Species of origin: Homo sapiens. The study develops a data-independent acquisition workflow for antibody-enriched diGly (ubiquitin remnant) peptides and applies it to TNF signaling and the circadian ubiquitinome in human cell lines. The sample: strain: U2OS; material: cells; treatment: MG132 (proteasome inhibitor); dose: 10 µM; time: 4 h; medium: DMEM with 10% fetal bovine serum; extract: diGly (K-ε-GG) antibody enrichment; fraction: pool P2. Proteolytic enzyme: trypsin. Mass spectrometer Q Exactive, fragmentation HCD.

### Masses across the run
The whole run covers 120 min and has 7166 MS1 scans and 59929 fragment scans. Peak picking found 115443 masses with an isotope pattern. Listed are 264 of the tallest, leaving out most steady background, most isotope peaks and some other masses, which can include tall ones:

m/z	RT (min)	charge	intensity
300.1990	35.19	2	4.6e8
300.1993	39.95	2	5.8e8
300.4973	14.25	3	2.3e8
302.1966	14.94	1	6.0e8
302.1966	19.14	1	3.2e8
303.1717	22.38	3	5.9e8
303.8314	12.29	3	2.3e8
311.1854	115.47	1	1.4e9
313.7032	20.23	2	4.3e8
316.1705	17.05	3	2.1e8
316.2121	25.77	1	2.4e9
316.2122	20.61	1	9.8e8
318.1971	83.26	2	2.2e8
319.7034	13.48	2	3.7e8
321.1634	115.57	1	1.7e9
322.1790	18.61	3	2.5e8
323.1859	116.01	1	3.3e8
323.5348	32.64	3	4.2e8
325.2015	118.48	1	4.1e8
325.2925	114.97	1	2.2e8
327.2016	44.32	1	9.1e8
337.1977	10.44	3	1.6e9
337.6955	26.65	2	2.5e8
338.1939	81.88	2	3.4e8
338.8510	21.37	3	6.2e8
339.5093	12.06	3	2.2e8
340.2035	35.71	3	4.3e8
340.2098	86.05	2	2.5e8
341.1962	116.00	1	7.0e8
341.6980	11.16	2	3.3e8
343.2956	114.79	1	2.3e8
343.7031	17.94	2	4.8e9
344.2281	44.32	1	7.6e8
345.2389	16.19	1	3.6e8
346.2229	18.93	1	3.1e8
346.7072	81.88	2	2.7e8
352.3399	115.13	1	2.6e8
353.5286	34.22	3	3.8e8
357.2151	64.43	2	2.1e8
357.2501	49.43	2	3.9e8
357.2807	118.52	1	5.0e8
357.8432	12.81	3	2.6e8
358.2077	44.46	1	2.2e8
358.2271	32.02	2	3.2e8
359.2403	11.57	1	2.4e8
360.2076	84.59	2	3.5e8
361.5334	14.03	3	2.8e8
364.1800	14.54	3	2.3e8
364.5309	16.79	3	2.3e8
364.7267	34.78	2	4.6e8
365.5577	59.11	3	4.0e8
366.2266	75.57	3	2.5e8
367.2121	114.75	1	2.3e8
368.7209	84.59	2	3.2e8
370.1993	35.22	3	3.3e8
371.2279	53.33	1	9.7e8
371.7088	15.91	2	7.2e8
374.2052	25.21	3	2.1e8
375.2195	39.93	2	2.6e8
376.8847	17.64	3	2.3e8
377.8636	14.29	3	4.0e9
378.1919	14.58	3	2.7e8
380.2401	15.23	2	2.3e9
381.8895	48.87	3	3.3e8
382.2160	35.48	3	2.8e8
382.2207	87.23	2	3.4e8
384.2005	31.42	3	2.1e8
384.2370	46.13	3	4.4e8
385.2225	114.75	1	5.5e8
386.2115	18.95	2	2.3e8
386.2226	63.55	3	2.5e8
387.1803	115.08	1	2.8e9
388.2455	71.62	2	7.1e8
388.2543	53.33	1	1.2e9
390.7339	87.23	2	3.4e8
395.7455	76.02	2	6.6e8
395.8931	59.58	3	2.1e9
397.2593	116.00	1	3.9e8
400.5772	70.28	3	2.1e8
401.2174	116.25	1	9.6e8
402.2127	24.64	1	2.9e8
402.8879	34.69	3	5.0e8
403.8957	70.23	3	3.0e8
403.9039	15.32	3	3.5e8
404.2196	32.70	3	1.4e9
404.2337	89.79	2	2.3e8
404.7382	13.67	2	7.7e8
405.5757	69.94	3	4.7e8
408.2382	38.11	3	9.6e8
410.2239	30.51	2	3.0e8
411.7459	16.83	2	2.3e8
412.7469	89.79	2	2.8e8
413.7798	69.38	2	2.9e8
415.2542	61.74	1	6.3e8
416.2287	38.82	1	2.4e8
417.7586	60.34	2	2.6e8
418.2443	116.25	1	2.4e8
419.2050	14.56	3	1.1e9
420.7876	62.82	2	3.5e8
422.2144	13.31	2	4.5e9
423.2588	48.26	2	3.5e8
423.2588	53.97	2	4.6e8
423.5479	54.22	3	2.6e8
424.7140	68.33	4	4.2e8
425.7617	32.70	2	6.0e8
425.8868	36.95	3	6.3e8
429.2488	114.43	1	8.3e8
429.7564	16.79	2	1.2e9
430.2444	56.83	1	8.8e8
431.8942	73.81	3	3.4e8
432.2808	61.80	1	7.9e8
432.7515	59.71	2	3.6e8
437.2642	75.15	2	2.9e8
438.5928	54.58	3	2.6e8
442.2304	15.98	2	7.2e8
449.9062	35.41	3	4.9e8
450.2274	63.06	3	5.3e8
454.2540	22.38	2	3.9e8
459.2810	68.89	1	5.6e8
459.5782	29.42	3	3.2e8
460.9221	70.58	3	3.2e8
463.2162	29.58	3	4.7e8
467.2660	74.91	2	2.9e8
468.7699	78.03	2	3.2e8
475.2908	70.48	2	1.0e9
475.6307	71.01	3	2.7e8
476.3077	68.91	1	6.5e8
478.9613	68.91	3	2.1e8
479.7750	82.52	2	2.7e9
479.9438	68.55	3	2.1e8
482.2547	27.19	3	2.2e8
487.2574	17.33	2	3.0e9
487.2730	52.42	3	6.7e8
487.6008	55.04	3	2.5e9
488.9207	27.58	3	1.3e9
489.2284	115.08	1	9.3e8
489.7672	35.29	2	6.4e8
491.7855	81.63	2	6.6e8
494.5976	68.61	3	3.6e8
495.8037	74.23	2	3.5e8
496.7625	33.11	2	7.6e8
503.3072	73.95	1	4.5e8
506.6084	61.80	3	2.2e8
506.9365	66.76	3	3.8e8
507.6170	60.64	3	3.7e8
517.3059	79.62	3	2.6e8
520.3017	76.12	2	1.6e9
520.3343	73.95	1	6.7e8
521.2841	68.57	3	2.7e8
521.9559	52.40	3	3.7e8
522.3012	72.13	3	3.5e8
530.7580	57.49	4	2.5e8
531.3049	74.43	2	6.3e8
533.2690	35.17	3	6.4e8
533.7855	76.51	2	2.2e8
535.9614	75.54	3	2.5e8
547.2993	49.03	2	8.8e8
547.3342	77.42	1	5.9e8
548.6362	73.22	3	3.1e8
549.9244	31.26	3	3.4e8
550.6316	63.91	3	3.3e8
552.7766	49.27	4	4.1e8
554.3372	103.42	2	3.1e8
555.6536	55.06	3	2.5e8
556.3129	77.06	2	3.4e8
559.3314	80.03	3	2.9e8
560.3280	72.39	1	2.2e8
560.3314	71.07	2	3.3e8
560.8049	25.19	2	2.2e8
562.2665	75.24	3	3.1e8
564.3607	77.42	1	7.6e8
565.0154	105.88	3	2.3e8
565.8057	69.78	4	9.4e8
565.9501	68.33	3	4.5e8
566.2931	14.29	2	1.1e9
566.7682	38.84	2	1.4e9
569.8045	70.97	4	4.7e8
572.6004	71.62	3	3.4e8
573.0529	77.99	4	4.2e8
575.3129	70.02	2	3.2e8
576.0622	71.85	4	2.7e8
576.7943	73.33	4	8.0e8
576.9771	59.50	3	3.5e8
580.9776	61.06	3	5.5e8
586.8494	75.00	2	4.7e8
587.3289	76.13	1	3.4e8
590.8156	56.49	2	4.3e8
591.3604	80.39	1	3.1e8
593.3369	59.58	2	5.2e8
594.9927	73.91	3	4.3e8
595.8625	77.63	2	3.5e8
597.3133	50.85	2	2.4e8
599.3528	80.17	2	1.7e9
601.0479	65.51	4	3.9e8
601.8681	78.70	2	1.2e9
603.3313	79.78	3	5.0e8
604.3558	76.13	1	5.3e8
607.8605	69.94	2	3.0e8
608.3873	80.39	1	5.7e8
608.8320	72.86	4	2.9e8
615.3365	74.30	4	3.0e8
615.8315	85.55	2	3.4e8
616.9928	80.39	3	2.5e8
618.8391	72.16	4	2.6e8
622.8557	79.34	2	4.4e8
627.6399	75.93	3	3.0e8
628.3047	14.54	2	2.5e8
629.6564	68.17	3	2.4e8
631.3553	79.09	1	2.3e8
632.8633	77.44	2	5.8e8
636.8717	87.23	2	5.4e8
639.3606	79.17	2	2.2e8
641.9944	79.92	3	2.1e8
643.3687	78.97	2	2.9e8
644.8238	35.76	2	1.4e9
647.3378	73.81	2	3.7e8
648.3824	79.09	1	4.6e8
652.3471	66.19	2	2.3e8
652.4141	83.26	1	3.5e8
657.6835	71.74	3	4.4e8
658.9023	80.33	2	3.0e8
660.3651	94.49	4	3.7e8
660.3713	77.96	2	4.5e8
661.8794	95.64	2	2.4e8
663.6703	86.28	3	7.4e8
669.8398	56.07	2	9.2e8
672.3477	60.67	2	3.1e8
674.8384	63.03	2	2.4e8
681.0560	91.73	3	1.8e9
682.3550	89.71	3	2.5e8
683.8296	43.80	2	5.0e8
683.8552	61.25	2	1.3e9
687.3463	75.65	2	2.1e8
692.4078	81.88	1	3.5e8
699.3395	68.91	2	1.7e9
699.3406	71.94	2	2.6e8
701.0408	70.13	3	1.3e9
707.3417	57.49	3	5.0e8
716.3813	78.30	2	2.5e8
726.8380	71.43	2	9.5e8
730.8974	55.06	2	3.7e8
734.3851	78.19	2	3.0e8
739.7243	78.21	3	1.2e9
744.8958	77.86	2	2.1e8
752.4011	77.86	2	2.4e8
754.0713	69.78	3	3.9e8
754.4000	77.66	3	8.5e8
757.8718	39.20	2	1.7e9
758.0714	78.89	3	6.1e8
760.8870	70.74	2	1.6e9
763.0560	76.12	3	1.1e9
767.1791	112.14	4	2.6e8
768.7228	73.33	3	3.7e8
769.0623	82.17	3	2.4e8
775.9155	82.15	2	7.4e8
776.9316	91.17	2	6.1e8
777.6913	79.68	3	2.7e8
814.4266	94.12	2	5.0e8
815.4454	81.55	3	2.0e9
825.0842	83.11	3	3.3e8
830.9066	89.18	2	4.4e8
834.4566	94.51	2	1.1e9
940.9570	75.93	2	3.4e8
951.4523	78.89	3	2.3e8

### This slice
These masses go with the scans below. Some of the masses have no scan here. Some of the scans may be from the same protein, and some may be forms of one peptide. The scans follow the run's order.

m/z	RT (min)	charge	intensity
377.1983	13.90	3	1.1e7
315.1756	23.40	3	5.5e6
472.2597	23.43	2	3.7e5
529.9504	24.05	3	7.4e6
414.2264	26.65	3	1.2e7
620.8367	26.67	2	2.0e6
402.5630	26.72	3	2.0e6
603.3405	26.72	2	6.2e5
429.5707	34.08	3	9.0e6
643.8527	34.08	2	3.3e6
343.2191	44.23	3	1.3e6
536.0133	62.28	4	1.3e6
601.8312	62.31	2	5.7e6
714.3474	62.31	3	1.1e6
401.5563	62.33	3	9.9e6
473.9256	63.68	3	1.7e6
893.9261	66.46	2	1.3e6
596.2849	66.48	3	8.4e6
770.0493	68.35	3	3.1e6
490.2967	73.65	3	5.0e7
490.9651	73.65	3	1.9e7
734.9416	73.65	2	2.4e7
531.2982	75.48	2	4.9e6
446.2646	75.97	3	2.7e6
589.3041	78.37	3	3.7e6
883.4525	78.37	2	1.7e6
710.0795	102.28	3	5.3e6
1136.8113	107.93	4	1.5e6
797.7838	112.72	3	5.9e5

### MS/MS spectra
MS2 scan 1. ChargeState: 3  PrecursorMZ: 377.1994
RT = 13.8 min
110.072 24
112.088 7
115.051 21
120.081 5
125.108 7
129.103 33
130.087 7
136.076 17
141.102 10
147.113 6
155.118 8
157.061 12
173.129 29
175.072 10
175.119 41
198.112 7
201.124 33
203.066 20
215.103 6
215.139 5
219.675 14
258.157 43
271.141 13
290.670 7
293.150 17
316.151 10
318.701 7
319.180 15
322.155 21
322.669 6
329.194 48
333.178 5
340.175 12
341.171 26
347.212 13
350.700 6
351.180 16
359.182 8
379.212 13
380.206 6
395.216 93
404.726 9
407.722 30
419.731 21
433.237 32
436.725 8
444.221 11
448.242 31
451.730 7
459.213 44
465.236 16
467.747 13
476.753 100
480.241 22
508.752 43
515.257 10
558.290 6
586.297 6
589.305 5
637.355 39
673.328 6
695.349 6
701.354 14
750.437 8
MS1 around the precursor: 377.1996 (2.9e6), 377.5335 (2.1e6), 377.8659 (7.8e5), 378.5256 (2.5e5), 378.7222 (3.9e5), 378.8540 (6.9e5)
First choice: LSDLK(gg)HM(ox)R, confident
Protein: HAUS augmin-like complex subunit 6 (HAUS6, Q7Z4H7)
Fragment matches: {"imm. H": 110.072, "imm. R-NH3": 112.088, "a2": 173.129, "y1": 175.119, "b2": 201.124, "y2-CH4SO": 258.157, "b3": 316.151, "y4-CH4SO++": 319.180, "y2": 322.155, "y4++": 351.180, "y3-CH4SO": 395.216, "y5++": 407.722, "y6-CH4SO++": 433.237, "y3": 459.213, "y6++": 465.236, "y7-CH4SO++": 476.753, "y7++": 508.752, "internal SDLK(gg)": 558.290, "y4-CH4SO": 637.355, "y4": 701.354, "y5-CH4SO": 750.437}

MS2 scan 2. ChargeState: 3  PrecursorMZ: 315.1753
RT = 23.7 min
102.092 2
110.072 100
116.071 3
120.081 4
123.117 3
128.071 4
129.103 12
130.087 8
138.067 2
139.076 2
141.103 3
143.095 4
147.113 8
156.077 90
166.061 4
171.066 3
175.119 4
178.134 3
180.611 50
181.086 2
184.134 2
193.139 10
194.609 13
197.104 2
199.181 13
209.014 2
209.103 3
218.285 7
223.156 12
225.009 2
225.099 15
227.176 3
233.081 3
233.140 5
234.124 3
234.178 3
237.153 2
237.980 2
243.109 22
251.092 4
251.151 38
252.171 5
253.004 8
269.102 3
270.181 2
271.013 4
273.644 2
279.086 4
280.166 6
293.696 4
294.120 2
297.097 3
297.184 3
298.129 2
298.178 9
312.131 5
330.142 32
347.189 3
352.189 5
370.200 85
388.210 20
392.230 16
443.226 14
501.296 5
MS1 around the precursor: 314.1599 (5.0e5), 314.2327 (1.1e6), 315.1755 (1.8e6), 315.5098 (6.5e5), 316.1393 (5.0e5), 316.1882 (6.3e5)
First choice: HLHLISSH, confident
Protein: Tubulin-specific chaperone D (TBCD, Q9BTW9)
Fragment matches: {"imm. H": 110.072, "y1-H2O": 138.067, "y1": 156.077, "b3++": 194.609, "internal LI-CO": 199.181, "a2": 223.156, "y2-H2O": 225.099, "internal LI": 227.176, "b2-H2O": 233.140, "y2": 243.109, "b2": 251.151, "y3-H2O": 312.131, "y3": 330.142, "y6++": 347.189, "b3-H2O": 370.200, "b3": 388.210, "y4": 443.226, "b4": 501.296}

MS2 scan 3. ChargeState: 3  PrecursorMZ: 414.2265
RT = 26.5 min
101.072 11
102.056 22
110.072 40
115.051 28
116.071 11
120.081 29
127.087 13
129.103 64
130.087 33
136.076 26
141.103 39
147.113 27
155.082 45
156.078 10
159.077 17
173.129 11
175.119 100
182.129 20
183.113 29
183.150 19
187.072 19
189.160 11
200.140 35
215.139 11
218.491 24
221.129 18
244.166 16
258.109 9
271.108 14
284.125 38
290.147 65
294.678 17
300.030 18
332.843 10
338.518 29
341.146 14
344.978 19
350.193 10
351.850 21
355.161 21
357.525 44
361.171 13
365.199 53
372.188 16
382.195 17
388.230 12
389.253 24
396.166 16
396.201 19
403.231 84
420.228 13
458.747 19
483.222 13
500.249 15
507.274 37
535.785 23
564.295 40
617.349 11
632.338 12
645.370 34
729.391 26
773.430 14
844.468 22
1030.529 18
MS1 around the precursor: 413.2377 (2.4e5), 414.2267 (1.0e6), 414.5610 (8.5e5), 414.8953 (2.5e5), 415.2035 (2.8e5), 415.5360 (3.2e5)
First choice: LPGEAQK(gg)IDR, confident
Protein: Brefeldin A-inhibited guanine nucleotide-exchange protein 2 (ARFGEF2, Q9Y6D5) (or a close relative)
Fragment matches: {"imm. Q": 101.072, "imm. E": 102.056, "y1": 175.119, "a2": 183.150, "internal GEA": 258.109, "internal PGE": 284.125, "y2": 290.147, "internal PGEA": 355.161, "y3": 403.231, "internal PGEAQ": 483.222, "y9++": 564.295, "y4": 645.370, "y5": 773.430, "y6": 844.468, "y8": 1030.529}

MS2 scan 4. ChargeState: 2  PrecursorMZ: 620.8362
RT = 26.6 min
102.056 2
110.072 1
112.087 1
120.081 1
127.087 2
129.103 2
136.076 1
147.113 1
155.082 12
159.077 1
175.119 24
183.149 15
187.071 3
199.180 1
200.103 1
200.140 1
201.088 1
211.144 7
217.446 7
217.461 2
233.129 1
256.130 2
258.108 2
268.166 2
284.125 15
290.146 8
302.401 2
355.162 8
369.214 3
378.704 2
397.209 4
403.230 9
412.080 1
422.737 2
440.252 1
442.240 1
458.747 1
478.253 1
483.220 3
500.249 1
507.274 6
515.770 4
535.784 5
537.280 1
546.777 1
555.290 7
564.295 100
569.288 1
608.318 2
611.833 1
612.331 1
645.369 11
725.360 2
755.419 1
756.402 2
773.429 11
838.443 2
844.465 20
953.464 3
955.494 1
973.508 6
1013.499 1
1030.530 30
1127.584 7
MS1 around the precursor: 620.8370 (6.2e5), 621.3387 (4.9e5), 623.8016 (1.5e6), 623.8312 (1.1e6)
Same neutral mass as scan 3, at another charge and at about the same time. Shared peaks include scan 3's y1, y2, y3, y4, y5, y6, y8 and y9++.
First choice: LPGEAQK(gg)IDR, confident
Protein: Brefeldin A-inhibited guanine nucleotide-exchange protein 2 (ARFGEF2, Q9Y6D5) (or a close relative)
Fragment matches: {"imm. E": 102.056, "imm. R-NH3": 112.087, "internal PG-CO": 127.087, "internal PG": 155.082, "internal GE-CO": 159.077, "y1": 175.119, "a2": 183.149, "internal GE": 187.071, "internal AQ": 200.103, "internal EA": 201.088, "b2": 211.144, "internal GEA": 258.108, "b3": 268.166, "internal PGE": 284.125, "y2": 290.146, "internal PGEA": 355.162, "a4": 369.214, "y5-NH3++": 378.704, "b4": 397.209, "y3": 403.230, "y6++": 422.737, "internal AQK(gg)": 442.240, "y7-H2O++": 478.253, "internal PGEAQ": 483.220, "y8++": 515.770, "y9-H2O++": 555.290, "y9++": 564.295, "prec-H2O++": 611.833, "prec-H2O++ M+1": 612.331, "y4": 645.369, "internal PGEAQK(gg)": 725.360, "y5-H2O": 755.419, "y5-NH3": 756.402, "y5": 773.429, "b7": 838.443, "y6": 844.465, "y7-H2O": 955.494, "y7": 973.508, "y8-NH3": 1013.499, "y8": 1030.530, "y9": 1127.584}

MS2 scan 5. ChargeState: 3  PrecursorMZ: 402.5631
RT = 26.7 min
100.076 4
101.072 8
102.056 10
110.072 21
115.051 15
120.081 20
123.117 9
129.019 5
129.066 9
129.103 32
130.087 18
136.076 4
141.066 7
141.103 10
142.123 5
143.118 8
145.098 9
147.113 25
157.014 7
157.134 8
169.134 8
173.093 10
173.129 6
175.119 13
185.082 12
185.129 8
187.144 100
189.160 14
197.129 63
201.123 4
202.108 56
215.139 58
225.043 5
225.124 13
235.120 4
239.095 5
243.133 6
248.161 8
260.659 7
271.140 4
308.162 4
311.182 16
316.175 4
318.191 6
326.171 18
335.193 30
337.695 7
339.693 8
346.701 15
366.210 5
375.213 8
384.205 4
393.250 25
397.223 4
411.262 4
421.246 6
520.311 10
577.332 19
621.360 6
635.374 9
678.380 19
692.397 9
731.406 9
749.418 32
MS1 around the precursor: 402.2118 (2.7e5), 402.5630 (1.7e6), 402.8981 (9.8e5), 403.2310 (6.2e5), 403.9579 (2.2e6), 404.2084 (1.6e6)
First choice: ELTIATK(gg)STK, confident
Protein: Brefeldin A-inhibited guanine nucleotide-exchange protein 2 (ARFGEF2, Q9Y6D5)
Fragment matches: {"a1": 102.056, "y1-H2O": 129.103, "y1-NH3": 130.087, "y1": 147.113, "a2": 215.139, "b2-H2O": 225.124, "b2": 243.133, "y2": 248.161, "b3-H2O": 326.171, "y3": 335.193, "y5++": 339.693, "y6-H2O++": 366.210, "y6++": 375.213, "y4": 577.332, "y5": 678.380, "y6-H2O": 731.406, "y6": 749.418}

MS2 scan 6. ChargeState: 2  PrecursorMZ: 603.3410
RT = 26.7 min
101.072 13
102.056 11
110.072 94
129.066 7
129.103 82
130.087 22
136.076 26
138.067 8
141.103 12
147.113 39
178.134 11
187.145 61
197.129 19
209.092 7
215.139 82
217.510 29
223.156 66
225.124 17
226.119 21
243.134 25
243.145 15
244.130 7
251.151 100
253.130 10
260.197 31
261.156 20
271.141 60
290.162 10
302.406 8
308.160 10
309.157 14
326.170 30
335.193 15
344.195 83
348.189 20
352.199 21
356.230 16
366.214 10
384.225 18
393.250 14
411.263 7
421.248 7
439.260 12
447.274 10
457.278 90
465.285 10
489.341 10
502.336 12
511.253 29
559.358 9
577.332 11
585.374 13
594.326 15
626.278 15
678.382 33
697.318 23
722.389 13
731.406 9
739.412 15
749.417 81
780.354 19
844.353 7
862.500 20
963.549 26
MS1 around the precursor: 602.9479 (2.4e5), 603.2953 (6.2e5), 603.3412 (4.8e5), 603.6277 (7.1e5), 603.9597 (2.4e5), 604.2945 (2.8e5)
The same neutral mass as scan 5, in a different charge state and at about the same time. Recurring here: scan 5's b2, y1, y3, y4, y5 and y6.
First choice: ELTIATK(gg)STK, confident
Protein: Brefeldin A-inhibited guanine nucleotide-exchange protein 2 (ARFGEF2, Q9Y6D5)
Fragment matches: {"a1": 102.056, "y1-H2O": 129.103, "y1-NH3": 130.087, "y1": 147.113, "a2": 215.139, "b2-H2O": 225.124, "b2": 243.134, "b3-H2O": 326.170, "y3": 335.193, "b4-H2O": 439.260, "y4": 577.332, "y5": 678.382, "y6-H2O": 731.406, "y6": 749.417, "y7": 862.500, "y8": 963.549}

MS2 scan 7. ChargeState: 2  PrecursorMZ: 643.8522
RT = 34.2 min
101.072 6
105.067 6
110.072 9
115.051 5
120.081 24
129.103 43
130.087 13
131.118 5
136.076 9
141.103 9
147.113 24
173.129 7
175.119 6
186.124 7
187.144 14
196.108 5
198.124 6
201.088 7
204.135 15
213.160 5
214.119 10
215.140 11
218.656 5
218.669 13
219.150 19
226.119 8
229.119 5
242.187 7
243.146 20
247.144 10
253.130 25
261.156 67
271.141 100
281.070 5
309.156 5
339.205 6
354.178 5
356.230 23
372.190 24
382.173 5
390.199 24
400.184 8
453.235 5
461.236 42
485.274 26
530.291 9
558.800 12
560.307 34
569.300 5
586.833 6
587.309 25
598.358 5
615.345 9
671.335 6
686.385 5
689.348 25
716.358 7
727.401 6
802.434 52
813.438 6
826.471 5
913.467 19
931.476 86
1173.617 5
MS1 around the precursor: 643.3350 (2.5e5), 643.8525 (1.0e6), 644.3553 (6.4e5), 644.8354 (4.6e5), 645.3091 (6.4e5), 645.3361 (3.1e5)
First choice: LK(gg)ELEVAEGGK, confident
Protein: Hsp90 co-chaperone Cdc37 (CDC37, Q16543)
Fragment matches: {"internal GG": 115.051, "y1-H2O": 129.103, "y1-NH3": 130.087, "y1": 147.113, "y2-H2O": 186.124, "internal AE": 201.088, "y2": 204.135, "internal EV": 229.119, "y3-H2O": 243.146, "y3": 261.156, "b2-NH3": 339.205, "b2": 356.230, "y4-H2O": 372.190, "y4": 390.199, "y5": 461.236, "b3": 485.274, "y6": 560.307, "y10++": 587.309, "b4": 598.358, "y7-H2O": 671.335, "y7": 689.348, "b5": 727.401, "y8": 802.434, "b6": 826.471, "y9-H2O": 913.467, "y9": 931.476, "y10": 1173.617}

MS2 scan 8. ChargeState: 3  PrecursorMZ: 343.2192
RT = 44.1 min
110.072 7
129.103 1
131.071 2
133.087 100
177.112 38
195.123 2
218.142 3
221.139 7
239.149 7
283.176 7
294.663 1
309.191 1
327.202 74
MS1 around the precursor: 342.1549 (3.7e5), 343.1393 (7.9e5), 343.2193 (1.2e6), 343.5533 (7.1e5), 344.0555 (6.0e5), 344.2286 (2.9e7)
First choice: no confident match

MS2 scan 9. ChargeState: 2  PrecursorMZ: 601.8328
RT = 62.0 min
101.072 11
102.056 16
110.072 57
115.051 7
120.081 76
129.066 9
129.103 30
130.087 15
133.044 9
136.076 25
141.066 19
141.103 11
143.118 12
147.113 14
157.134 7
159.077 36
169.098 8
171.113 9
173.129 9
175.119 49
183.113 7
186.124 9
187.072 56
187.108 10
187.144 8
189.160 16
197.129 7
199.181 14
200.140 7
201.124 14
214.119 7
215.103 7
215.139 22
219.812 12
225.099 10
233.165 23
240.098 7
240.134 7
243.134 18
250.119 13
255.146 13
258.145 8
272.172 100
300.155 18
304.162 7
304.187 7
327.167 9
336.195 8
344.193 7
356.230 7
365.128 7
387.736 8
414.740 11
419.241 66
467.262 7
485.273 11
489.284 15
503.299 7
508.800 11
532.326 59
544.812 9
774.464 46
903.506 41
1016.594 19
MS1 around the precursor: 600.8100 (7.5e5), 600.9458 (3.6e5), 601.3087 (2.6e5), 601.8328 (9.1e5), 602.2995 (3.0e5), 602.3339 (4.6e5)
First choice: GELEK(gg)LFPR, confident
Protein: Tubulin-specific chaperone D (TBCD, Q9BTW9)
Fragment matches: {"imm. E": 102.056, "imm. F": 120.081, "a2": 159.077, "y1": 175.119, "b2": 187.072, "internal EL-CO": 215.139, "internal EL": 243.134, "y2-NH3": 255.146, "y2": 272.172, "b3": 300.155, "b5-H2O++": 327.167, "internal K(gg)L": 356.230, "y5++": 387.736, "y3": 419.241, "internal LEK(gg)-H2O": 467.262, "internal LEK(gg)": 485.273, "internal K(gg)LF": 503.299, "y7++": 508.800, "y4": 532.326, "y5": 774.464, "y6": 903.506, "y7": 1016.594}

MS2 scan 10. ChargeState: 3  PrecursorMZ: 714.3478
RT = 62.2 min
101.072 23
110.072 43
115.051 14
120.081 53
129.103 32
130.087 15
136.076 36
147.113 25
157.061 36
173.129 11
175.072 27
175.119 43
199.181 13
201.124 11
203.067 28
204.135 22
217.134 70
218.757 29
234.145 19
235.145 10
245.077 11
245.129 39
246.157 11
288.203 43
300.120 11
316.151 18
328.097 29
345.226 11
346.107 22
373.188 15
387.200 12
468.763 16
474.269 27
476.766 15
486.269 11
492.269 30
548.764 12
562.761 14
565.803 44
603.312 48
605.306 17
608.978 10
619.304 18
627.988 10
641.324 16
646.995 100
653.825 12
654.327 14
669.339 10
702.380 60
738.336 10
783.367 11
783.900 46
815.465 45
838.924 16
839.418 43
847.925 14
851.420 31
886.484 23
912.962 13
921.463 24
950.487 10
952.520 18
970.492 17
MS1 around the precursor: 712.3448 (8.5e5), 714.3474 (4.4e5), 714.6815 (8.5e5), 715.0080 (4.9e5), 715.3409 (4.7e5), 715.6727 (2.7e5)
First choice: SDPFQK(gg)EQDHLVEEVAR, confident
Protein: HAUS augmin-like complex subunit 6 (HAUS6, Q7Z4H7)
Fragment matches: {"imm. Q": 101.072, "imm. H": 110.072, "imm. F": 120.081, "a2": 175.072, "y1": 175.119, "b2": 203.067, "y2": 246.157, "b3": 300.120, "y3": 345.226, "internal PFQ": 373.188, "y4": 474.269, "y8++": 476.766, "y5": 603.312, "y15+++": 646.995, "y11-H2O++": 653.825, "y11-H2O++ M+1": 654.327, "y6": 702.380, "y12++": 783.900, "y7": 815.465, "y13-H2O++": 838.924, "y13-NH3++": 839.418, "y13++": 847.925, "y14++": 921.463, "y8": 952.520}

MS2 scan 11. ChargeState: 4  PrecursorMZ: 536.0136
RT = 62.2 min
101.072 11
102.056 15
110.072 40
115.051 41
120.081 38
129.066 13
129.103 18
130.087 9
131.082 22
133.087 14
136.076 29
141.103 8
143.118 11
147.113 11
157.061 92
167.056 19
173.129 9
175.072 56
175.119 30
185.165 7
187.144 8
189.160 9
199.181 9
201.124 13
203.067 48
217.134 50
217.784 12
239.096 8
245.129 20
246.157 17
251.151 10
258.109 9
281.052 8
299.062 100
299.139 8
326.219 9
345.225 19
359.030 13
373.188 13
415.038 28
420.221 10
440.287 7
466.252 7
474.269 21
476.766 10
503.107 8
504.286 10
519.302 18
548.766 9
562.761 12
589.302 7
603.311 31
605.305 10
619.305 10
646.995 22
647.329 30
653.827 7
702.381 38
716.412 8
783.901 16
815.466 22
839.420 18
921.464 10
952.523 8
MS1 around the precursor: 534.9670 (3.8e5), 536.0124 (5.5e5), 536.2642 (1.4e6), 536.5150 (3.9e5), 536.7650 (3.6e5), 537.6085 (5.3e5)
The same neutral mass as scan 10, in a different charge state and at about the same time. Recurring here: that scan's y5, y6, y7, y8, y8++, y12++, y14++ and y15+++.
First choice: SDPFQK(gg)EQDHLVEEVAR, confident
Protein: HAUS augmin-like complex subunit 6 (HAUS6, Q7Z4H7)
Fragment matches: {"imm. Q": 101.072, "imm. E": 102.056, "imm. H": 110.072, "imm. F": 120.081, "a2": 175.072, "y1": 175.119, "b2": 203.067, "y2": 246.157, "y3": 345.225, "internal PFQ": 373.188, "y4": 474.269, "y8++": 476.766, "y10-H2O++": 589.302, "y5": 603.311, "y15+++": 646.995, "y15+++ M+1": 647.329, "y11-H2O++": 653.827, "y6": 702.381, "y12++": 783.901, "y7": 815.466, "y13-NH3++": 839.420, "y14++": 921.464, "y8": 952.523}

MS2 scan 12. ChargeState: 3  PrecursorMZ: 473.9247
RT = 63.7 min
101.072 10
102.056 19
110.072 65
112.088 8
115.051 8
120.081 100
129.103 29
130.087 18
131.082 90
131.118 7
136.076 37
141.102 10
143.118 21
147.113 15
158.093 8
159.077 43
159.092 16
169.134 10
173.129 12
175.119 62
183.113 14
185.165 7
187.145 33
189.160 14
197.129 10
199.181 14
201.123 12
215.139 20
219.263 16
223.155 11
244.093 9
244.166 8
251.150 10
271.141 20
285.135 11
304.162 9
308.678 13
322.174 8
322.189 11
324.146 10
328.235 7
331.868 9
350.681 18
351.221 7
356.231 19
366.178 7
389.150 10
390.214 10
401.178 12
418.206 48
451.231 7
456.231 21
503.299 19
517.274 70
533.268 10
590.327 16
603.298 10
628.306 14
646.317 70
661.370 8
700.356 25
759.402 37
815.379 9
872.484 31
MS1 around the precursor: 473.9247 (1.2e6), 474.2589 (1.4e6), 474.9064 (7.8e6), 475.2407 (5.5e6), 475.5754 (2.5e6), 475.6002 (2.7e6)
First choice: SAFK(gg)LLEVNER, confident
Protein: rRNA methyltransferase 2, mitochondrial (MRM2, Q9UI43)
Fragment matches: {"imm. E": 102.056, "imm. R-NH3": 112.088, "imm. F": 120.081, "a2": 131.082, "y1-NH3": 158.093, "b2": 159.077, "y1": 175.119, "internal NE": 244.093, "y2": 304.162, "internal K(gg)L-CO": 328.235, "internal K(gg)L": 356.231, "internal FK(gg)": 390.214, "y3-NH3": 401.178, "y3": 418.206, "internal FK(gg)L": 503.299, "y4": 517.274, "y5-H2O": 628.306, "y5": 646.317, "b5": 661.370, "y6": 759.402, "y7": 872.484}
Apparently also in the isolation window: VAWHIDPFGHSR/3 at m/z 474.57, with y4 456.231, y5 603.298, y6 700.356, y7 815.379

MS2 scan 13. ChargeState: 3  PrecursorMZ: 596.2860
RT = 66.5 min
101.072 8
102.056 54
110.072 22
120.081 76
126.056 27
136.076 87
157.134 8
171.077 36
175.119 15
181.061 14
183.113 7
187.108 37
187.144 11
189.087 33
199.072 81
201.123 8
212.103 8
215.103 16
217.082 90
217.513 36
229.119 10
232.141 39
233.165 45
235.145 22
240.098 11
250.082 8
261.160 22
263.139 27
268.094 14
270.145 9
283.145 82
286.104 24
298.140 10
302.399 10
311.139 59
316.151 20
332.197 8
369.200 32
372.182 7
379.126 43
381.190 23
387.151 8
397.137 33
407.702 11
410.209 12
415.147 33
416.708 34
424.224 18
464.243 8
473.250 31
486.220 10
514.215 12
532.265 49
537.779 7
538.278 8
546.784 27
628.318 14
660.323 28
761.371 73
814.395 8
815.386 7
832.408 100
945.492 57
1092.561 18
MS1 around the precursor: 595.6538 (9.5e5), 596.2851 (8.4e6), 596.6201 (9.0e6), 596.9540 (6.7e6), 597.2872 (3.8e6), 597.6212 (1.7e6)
First choice: ESSEVYFLATQYHGR, confident
Protein: rRNA methyltransferase 2, mitochondrial (MRM2, Q9UI43)
Fragment matches: {"imm. Q": 101.072, "a1": 102.056, "imm. H": 110.072, "imm. F": 120.081, "imm. Y": 136.076, "y1": 175.119, "a2": 189.087, "b2-H2O": 199.072, "internal EV-CO": 201.123, "b2": 217.082, "internal EV": 229.119, "y2": 232.141, "internal FL-CO": 233.165, "internal VY-CO": 235.145, "internal FL": 261.160, "internal VY": 263.139, "internal YF-CO": 283.145, "b3-H2O": 286.104, "internal SEV-H2O": 298.140, "internal YF": 311.139, "internal SEV": 316.151, "internal FLA": 332.197, "y3": 369.200, "y6-H2O++": 372.182, "y6++": 381.190, "y7-H2O++": 407.702, "internal VYF": 410.209, "b4-H2O": 415.147, "y7++": 416.708, "internal YFL": 424.224, "y8-H2O++": 464.243, "y8++": 473.250, "b5-H2O": 514.215, "y4": 532.265, "y9-H2O++": 537.779, "y9-H2O++ M+1": 538.278, "y9++": 546.784, "y10++": 628.318, "y5": 660.323, "y6": 761.371, "y7-H2O": 814.395, "y7-NH3": 815.386, "y7": 832.408, "y8": 945.492, "y9": 1092.561}

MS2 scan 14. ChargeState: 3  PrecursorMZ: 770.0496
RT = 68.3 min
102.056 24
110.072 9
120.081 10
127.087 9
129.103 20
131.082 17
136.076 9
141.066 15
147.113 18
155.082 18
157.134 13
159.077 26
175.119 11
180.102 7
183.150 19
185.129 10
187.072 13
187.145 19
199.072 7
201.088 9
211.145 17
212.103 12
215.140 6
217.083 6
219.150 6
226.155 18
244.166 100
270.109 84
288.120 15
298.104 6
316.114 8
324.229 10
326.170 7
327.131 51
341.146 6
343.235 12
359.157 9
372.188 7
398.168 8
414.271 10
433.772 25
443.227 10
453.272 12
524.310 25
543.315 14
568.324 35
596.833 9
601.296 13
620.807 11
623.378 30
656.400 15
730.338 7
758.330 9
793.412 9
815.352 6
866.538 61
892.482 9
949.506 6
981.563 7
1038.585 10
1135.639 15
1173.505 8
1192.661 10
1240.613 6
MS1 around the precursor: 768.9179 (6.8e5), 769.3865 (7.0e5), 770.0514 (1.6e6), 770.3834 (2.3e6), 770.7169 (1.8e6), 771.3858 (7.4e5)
First choice: ASEAK(gg)EGEEAGPGDPLLEAVPK, confident
Protein: Hsp90 co-chaperone Cdc37 (CDC37, Q16543)
Fragment matches: {"imm. E": 102.056, "internal GP-CO": 127.087, "y1-H2O": 129.103, "a2": 131.082, "b2-H2O": 141.066, "y1": 147.113, "internal GP": 155.082, "b2": 159.077, "internal PL-CO": 183.150, "internal EG": 187.072, "internal SE-H2O": 199.072, "internal EA": 201.088, "internal PL": 211.145, "internal GPG": 212.103, "internal SE": 217.083, "y2-H2O": 226.155, "y2": 244.166, "b3-H2O": 270.109, "b3": 288.120, "internal EGE-H2O": 298.104, "internal EGE": 316.114, "internal PLL": 324.229, "internal DPL": 326.170, "internal GPGD": 327.131, "b4-H2O": 341.146, "y3": 343.235, "b4": 359.157, "internal K(gg)E": 372.188, "y4": 414.271, "y8++": 433.772, "internal EAK(gg)": 443.227, "internal PLLE": 453.272, "internal PLLEA": 524.310, "y5": 543.315, "y11++": 568.324, "y12++": 596.833, "b5": 601.296, "internal PLLEAV": 623.378, "y6": 656.400, "b6": 730.338, "y8": 866.538, "y9": 981.563, "y10": 1038.585, "y11": 1135.639, "b11": 1173.505, "y12": 1192.661}

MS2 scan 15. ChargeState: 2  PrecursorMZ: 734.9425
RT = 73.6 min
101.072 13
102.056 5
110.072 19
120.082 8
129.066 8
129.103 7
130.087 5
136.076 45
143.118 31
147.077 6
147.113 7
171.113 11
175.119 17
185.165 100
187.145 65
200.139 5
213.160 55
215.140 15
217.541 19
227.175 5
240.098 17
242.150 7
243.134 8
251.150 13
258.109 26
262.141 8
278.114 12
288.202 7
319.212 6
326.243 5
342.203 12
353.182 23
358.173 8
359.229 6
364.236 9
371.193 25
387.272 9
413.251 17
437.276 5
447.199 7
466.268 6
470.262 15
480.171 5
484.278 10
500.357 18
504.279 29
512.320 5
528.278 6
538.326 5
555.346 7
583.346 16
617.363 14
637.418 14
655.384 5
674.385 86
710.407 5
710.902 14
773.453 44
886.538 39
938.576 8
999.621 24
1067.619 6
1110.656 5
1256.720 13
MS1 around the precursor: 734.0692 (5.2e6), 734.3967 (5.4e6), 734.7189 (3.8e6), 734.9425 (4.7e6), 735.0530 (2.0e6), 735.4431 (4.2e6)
First choice: VIEQLLVGLK(gg)DK, confident
Protein: Tubulin-specific chaperone D (TBCD, Q9BTW9)
Fragment matches: {"imm. Q": 101.072, "imm. E": 102.056, "y1-H2O": 129.103, "y1-NH3": 130.087, "internal GL-CO": 143.118, "y1": 147.113, "internal GL": 171.113, "a2": 185.165, "b2": 213.160, "internal IE-CO": 215.140, "internal LL": 227.175, "internal EQ-H2O": 240.098, "internal QL": 242.150, "internal IE": 243.134, "internal EQ": 258.109, "y2": 262.141, "internal LLV": 326.243, "b3": 342.203, "internal IEQ-H2O": 353.182, "internal K(gg)D": 358.173, "internal IEQ": 371.193, "internal GLK(gg)": 413.251, "b4": 470.262, "internal IEQL": 484.278, "y3": 504.279, "internal VGLK(gg)": 512.320, "internal GLK(gg)D": 528.278, "b5": 583.346, "y4": 617.363, "y5": 674.385, "y6": 773.453, "y7": 886.538, "y8": 999.621, "y9-NH3": 1110.656, "y10": 1256.720}

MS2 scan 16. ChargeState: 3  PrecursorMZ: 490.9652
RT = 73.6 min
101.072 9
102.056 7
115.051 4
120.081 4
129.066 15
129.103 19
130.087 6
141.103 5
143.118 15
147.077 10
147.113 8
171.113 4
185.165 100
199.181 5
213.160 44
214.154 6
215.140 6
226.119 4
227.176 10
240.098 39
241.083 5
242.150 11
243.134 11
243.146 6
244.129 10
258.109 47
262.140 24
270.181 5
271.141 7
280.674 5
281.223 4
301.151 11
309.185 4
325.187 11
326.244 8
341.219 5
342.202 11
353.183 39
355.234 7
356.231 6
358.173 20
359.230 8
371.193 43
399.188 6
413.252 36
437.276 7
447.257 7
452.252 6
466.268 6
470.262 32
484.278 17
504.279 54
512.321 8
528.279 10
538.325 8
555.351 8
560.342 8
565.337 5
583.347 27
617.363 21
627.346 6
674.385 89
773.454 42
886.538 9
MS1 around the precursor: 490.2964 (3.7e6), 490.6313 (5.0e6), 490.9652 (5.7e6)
First choice: VIEQLLVGLK(gg)DK at M+2, confident
Protein: Tubulin-specific chaperone D (TBCD, Q9BTW9)
Fragment matches: {"imm. Q": 101.072, "imm. E": 102.056, "y1-H2O": 129.103, "y1-NH3": 130.087, "internal GL-CO": 143.118, "y1": 147.113, "internal GL": 171.113, "a2": 185.165, "internal LL-CO": 199.181, "b2": 213.160, "internal QL-CO": 214.154, "internal IE-CO": 215.140, "internal LL": 227.176, "internal EQ-H2O": 240.098, "internal QL": 242.150, "internal IE": 243.134, "y2-H2O": 244.129, "internal EQ": 258.109, "y2": 262.140, "internal LVG": 270.181, "y4++": 309.185, "internal LLV": 326.244, "b3": 342.202, "internal IEQ-H2O": 353.183, "internal QLL": 355.234, "internal LK(gg)": 356.231, "internal K(gg)D": 358.173, "internal IEQ": 371.193, "internal GLK(gg)": 413.252, "b4-H2O": 452.252, "b4": 470.262, "internal IEQL": 484.278, "y3": 504.279, "internal VGLK(gg)": 512.321, "internal GLK(gg)D": 528.279, "a5": 555.351, "b5-H2O": 565.337, "b5": 583.347, "y4": 617.363, "y5": 674.385, "y6": 773.454, "y7": 886.538}

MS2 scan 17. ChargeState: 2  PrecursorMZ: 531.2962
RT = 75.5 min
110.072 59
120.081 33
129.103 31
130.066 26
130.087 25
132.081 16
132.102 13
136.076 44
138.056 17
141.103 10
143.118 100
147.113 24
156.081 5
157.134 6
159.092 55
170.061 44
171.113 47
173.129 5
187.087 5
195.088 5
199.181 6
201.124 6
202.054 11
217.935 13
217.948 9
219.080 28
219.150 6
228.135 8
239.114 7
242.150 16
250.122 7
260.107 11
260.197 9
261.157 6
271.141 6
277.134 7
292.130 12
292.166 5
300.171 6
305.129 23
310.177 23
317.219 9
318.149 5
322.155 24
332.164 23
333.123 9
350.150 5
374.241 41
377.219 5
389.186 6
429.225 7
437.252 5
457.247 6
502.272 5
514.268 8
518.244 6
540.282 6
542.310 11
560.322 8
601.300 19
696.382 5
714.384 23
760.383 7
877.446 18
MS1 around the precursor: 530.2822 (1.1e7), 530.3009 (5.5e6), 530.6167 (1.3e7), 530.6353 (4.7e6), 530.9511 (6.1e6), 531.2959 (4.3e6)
First choice: AVAM(ox)LWK(gg)L, confident
Protein: Succinate dehydrogenase [ubiquinone] cytochrome b small subunit, mitochondrial (SDHD, O14521)
Fragment matches: {"y1": 132.102, "a2": 143.118, "imm. W": 159.092, "b2": 171.113, "b3": 242.150, "internal VAM(ox)": 318.149, "internal AM(ox)L": 332.164, "y2": 374.241, "b4": 389.186, "b5": 502.272, "internal AM(ox)LW": 518.244, "y3-H2O": 542.310, "y3": 560.322}

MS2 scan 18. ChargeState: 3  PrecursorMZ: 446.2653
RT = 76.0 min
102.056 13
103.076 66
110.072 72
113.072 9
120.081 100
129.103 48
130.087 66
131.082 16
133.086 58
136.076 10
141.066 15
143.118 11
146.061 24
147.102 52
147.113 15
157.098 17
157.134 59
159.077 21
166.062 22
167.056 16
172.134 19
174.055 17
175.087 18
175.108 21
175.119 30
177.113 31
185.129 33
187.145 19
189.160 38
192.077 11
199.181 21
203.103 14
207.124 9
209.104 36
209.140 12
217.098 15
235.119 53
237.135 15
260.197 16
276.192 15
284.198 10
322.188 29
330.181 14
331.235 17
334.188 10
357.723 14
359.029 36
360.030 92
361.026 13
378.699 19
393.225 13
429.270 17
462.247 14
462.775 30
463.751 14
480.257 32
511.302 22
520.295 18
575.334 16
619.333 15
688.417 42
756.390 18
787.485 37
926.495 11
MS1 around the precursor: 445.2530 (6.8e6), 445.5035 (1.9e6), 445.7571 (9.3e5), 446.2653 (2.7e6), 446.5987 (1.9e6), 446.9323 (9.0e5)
First choice: TTIPHVLLTWR, confident
Protein: Brefeldin A-inhibited guanine nucleotide-exchange protein 2 (ARFGEF2, Q9Y6D5)
Fragment matches: {"imm. H": 110.072, "a2": 175.108, "y1": 175.119, "b2": 203.103, "b8-H2O++": 429.270, "y3": 462.247, "y7++": 462.775, "y8++": 511.302, "y4": 575.334, "y5": 688.417, "y6": 787.485}

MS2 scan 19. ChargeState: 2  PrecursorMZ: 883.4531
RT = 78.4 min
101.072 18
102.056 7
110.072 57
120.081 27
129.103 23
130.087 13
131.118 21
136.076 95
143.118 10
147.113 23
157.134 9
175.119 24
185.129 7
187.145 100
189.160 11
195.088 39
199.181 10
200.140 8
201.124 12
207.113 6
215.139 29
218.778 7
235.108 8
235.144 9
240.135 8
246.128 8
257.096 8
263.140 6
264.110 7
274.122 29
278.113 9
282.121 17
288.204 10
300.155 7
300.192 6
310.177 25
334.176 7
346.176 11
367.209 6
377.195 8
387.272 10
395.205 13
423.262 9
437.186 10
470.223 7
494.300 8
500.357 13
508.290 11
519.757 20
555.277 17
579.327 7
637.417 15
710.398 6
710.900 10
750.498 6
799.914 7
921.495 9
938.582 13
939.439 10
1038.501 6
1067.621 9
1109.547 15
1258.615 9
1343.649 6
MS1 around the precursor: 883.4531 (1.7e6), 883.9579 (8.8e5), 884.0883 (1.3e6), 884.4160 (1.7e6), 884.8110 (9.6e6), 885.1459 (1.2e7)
First choice: HGSILAC(cam)AEVAYALYK, confident
Protein: Tubulin-specific chaperone D (TBCD, Q9BTW9)
Fragment matches: {"imm. E": 102.056, "imm. H": 110.072, "y1-H2O": 129.103, "y1-NH3": 130.087, "imm. Y": 136.076, "y1": 147.113, "internal LA-CO": 157.134, "internal LA": 185.129, "b2": 195.088, "internal SI": 201.124, "internal AY-CO": 207.113, "internal AY": 235.108, "b3-H2O": 264.110, "b3": 282.121, "internal AEV": 300.155, "y2": 310.177, "internal VAY": 334.176, "a4": 367.209, "b4-H2O": 377.195, "b4": 395.205, "y3": 423.262, "b9++": 470.223, "y4": 494.300, "b5": 508.290, "b10++": 519.757, "b11++": 555.277, "b6": 579.327, "b9": 939.439, "b10": 1038.501, "b11": 1109.547, "y11": 1258.615, "b13": 1343.649}

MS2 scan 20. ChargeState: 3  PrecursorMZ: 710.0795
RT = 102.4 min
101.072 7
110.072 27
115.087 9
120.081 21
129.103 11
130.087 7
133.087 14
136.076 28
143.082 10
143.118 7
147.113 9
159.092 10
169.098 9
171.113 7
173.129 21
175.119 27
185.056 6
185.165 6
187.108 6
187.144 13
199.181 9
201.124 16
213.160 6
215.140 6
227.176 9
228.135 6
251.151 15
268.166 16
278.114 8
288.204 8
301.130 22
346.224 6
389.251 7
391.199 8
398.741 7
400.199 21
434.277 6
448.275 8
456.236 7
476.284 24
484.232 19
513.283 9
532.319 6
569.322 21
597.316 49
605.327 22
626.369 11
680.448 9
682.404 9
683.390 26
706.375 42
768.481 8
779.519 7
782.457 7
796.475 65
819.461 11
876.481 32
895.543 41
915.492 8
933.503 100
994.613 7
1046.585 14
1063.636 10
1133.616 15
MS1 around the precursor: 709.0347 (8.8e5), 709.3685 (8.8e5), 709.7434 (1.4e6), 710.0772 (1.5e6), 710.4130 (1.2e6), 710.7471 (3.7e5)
First choice: YHVLLGLVVSLGGLTESTIR at M+1, confident
Protein: Tubulin-specific chaperone D (TBCD, Q9BTW9)
Fragment matches: {"imm. H": 110.072, "imm. Y": 136.076, "internal LG-CO": 143.118, "internal VS-H2O": 169.098, "internal LG": 171.113, "internal SL-CO": 173.129, "y1": 175.119, "internal VL-CO": 185.165, "internal VS": 187.108, "internal LT-CO": 187.144, "internal LL-CO": 199.181, "internal SL": 201.124, "internal VL": 213.160, "internal LT": 215.140, "internal LL": 227.176, "internal LGG": 228.135, "y2": 288.204, "b2": 301.130, "y3": 389.251, "b7++": 398.741, "b3": 400.199, "b8++": 448.275, "y4": 476.284, "b4": 513.283, "b10-H2O++": 532.319, "y5": 605.327, "b5": 626.369, "b6": 683.390, "y6": 706.375, "a7": 768.481, "b7": 796.475, "y7": 819.461, "y8": 876.481, "b8": 895.543, "y9-H2O": 915.492, "y9": 933.503, "b9": 994.613, "y10": 1046.585, "b10-H2O": 1063.636, "y11": 1133.616}

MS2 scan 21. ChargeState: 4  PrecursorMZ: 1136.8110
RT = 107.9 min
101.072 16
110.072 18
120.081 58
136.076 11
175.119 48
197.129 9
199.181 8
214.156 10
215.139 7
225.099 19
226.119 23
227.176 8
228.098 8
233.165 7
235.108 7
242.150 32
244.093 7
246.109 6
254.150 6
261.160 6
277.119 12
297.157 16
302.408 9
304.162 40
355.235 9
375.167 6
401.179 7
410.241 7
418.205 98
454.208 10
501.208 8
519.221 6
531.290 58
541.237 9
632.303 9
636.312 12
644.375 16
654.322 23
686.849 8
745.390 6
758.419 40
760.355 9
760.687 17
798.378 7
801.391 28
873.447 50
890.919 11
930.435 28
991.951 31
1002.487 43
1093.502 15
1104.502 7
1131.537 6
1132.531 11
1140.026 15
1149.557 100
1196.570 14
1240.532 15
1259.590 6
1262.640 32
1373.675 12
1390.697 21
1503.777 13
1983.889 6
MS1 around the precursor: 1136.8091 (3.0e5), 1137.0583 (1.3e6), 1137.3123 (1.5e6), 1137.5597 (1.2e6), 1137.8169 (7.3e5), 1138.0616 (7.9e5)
First choice: HSTQSLFEYM(ox)K(gg)GIQSDPQALGSFSGTLLQIFEDNLLNER, confident
Protein: Tubulin-specific chaperone D (TBCD, Q9BTW9)
Fragment matches: {"imm. Q": 101.072, "imm. H": 110.072, "imm. F": 120.081, "imm. Y": 136.076, "y1": 175.119, "internal TL-H2O": 197.129, "internal LL-CO": 199.181, "internal IQ-CO": 214.156, "internal TL": 215.139, "b2": 225.099, "internal PQ": 226.119, "internal LL": 227.176, "internal SGT-H2O": 228.098, "internal LF-CO": 233.165, "internal SF": 235.108, "internal IQ": 242.150, "internal NE": 244.093, "internal SGT": 246.109, "internal LF": 261.160, "internal FE": 277.119, "internal PQA": 297.157, "y2": 304.162, "internal LLQ": 355.235, "y3-NH3": 401.179, "internal PQAL": 410.241, "y3": 418.205, "b4": 454.208, "y4": 531.290, "b5": 541.237, "b6-H2O": 636.312, "y5": 644.375, "b6": 654.322, "y11-H2O++": 686.849, "y6": 758.419, "b19+++": 760.355, "b19+++ M+1": 760.687, "b7": 801.391, "y7": 873.447, "b14++": 890.919, "b8": 930.435, "b16++": 991.951, "y8": 1002.487, "b9": 1093.502, "b18++": 1104.502, "y9-H2O": 1131.537, "b19++": 1140.026, "y9": 1149.557, "b20++": 1196.570, "b10": 1240.532, "b22-H2O++": 1259.590, "y10": 1262.640, "y11-NH3": 1373.675, "y11": 1390.697, "y12": 1503.777}

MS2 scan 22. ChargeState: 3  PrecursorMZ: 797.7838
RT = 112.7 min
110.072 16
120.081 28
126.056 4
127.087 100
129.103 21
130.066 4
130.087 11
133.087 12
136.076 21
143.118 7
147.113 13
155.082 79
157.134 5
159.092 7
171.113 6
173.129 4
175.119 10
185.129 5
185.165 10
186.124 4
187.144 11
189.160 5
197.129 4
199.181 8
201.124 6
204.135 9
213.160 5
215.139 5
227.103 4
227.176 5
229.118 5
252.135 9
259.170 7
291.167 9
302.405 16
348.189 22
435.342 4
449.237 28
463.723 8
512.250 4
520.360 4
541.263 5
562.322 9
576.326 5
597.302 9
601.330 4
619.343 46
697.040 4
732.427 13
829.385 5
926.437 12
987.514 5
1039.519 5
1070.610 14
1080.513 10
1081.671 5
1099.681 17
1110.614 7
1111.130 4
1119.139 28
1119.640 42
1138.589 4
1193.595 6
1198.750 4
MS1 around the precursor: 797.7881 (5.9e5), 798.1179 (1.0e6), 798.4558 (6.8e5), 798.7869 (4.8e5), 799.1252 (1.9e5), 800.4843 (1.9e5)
First choice: unknown

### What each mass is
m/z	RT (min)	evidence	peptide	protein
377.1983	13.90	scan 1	LSDLK(gg)HM(ox)R	HAUS6
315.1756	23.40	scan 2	HLHLISSH	TBCD
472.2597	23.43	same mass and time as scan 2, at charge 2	HLHLISSH	TBCD
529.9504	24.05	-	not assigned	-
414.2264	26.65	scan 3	LPGEAQK(gg)IDR	ARFGEF2 (or a close relative)
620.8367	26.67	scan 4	LPGEAQK(gg)IDR	ARFGEF2 (or a close relative)
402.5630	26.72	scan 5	ELTIATK(gg)STK	ARFGEF2
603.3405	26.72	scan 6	ELTIATK(gg)STK	ARFGEF2
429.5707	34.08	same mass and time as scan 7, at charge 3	LK(gg)ELEVAEGGK	CDC37
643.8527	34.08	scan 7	LK(gg)ELEVAEGGK	CDC37
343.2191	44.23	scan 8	not assigned	-
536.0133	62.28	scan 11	SDPFQK(gg)EQDHLVEEVAR	HAUS6
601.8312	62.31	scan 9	GELEK(gg)LFPR	TBCD
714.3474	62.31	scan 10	SDPFQK(gg)EQDHLVEEVAR	HAUS6
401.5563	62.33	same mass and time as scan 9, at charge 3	GELEK(gg)LFPR	TBCD
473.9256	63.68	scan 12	SAFK(gg)LLEVNER	MRM2
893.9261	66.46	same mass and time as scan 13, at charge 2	ESSEVYFLATQYHGR	MRM2
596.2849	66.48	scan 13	ESSEVYFLATQYHGR	MRM2
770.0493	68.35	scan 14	ASEAK(gg)EGEEAGPGDPLLEAVPK	CDC37
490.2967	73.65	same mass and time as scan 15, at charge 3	VIEQLLVGLK(gg)DK	TBCD
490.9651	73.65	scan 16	VIEQLLVGLK(gg)DK at M+2	TBCD
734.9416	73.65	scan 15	VIEQLLVGLK(gg)DK	TBCD
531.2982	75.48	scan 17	AVAM(ox)LWK(gg)L	SDHD
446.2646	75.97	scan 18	TTIPHVLLTWR	ARFGEF2
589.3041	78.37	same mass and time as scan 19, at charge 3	HGSILAC(cam)AEVAYALYK	TBCD
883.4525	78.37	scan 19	HGSILAC(cam)AEVAYALYK	TBCD
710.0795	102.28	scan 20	YHVLLGLVVSLGGLTESTIR at M+1	TBCD
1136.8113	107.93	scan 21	HSTQSLFEYM(ox)K(gg)GIQSDPQALGSFSGTLLQIFEDNLLNER	TBCD
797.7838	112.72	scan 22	not assigned	-

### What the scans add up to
- Scans 1, 10 and 11: 2 peptides of HAUS augmin-like complex subunit 6 (HAUS6, Q7Z4H7). These scans cover residues 348-355 and 530-546 of its 955 residues.
- Scans 2, 9, 15, 16, 19, 20 and 21: 6 peptides of Tubulin-specific chaperone D (TBCD, Q9BTW9). These scans cover residues 361-372, 619-634, 713-720, 943-951 and 980-1038 of its 1192 residues.
- Scans 3, 4, 5, 6 and 18: 3 peptides of Brefeldin A-inhibited guanine nucleotide-exchange protein 2 (ARFGEF2, Q9Y6D5). These scans cover residues 735-744, 834-843 and 1480-1490 of its 1785 residues. 1 of the peptides could also come from a close relative.
- Scans 7 and 14: 2 peptides of Hsp90 co-chaperone Cdc37 (CDC37, Q16543). These scans cover residues 68-78 and 348-369 of its 378 residues.
- Scans 12 and 13: 2 peptides of rRNA methyltransferase 2, mitochondrial (MRM2, Q9UI43). These scans cover residues 56-66 and 226-240 of its 246 residues.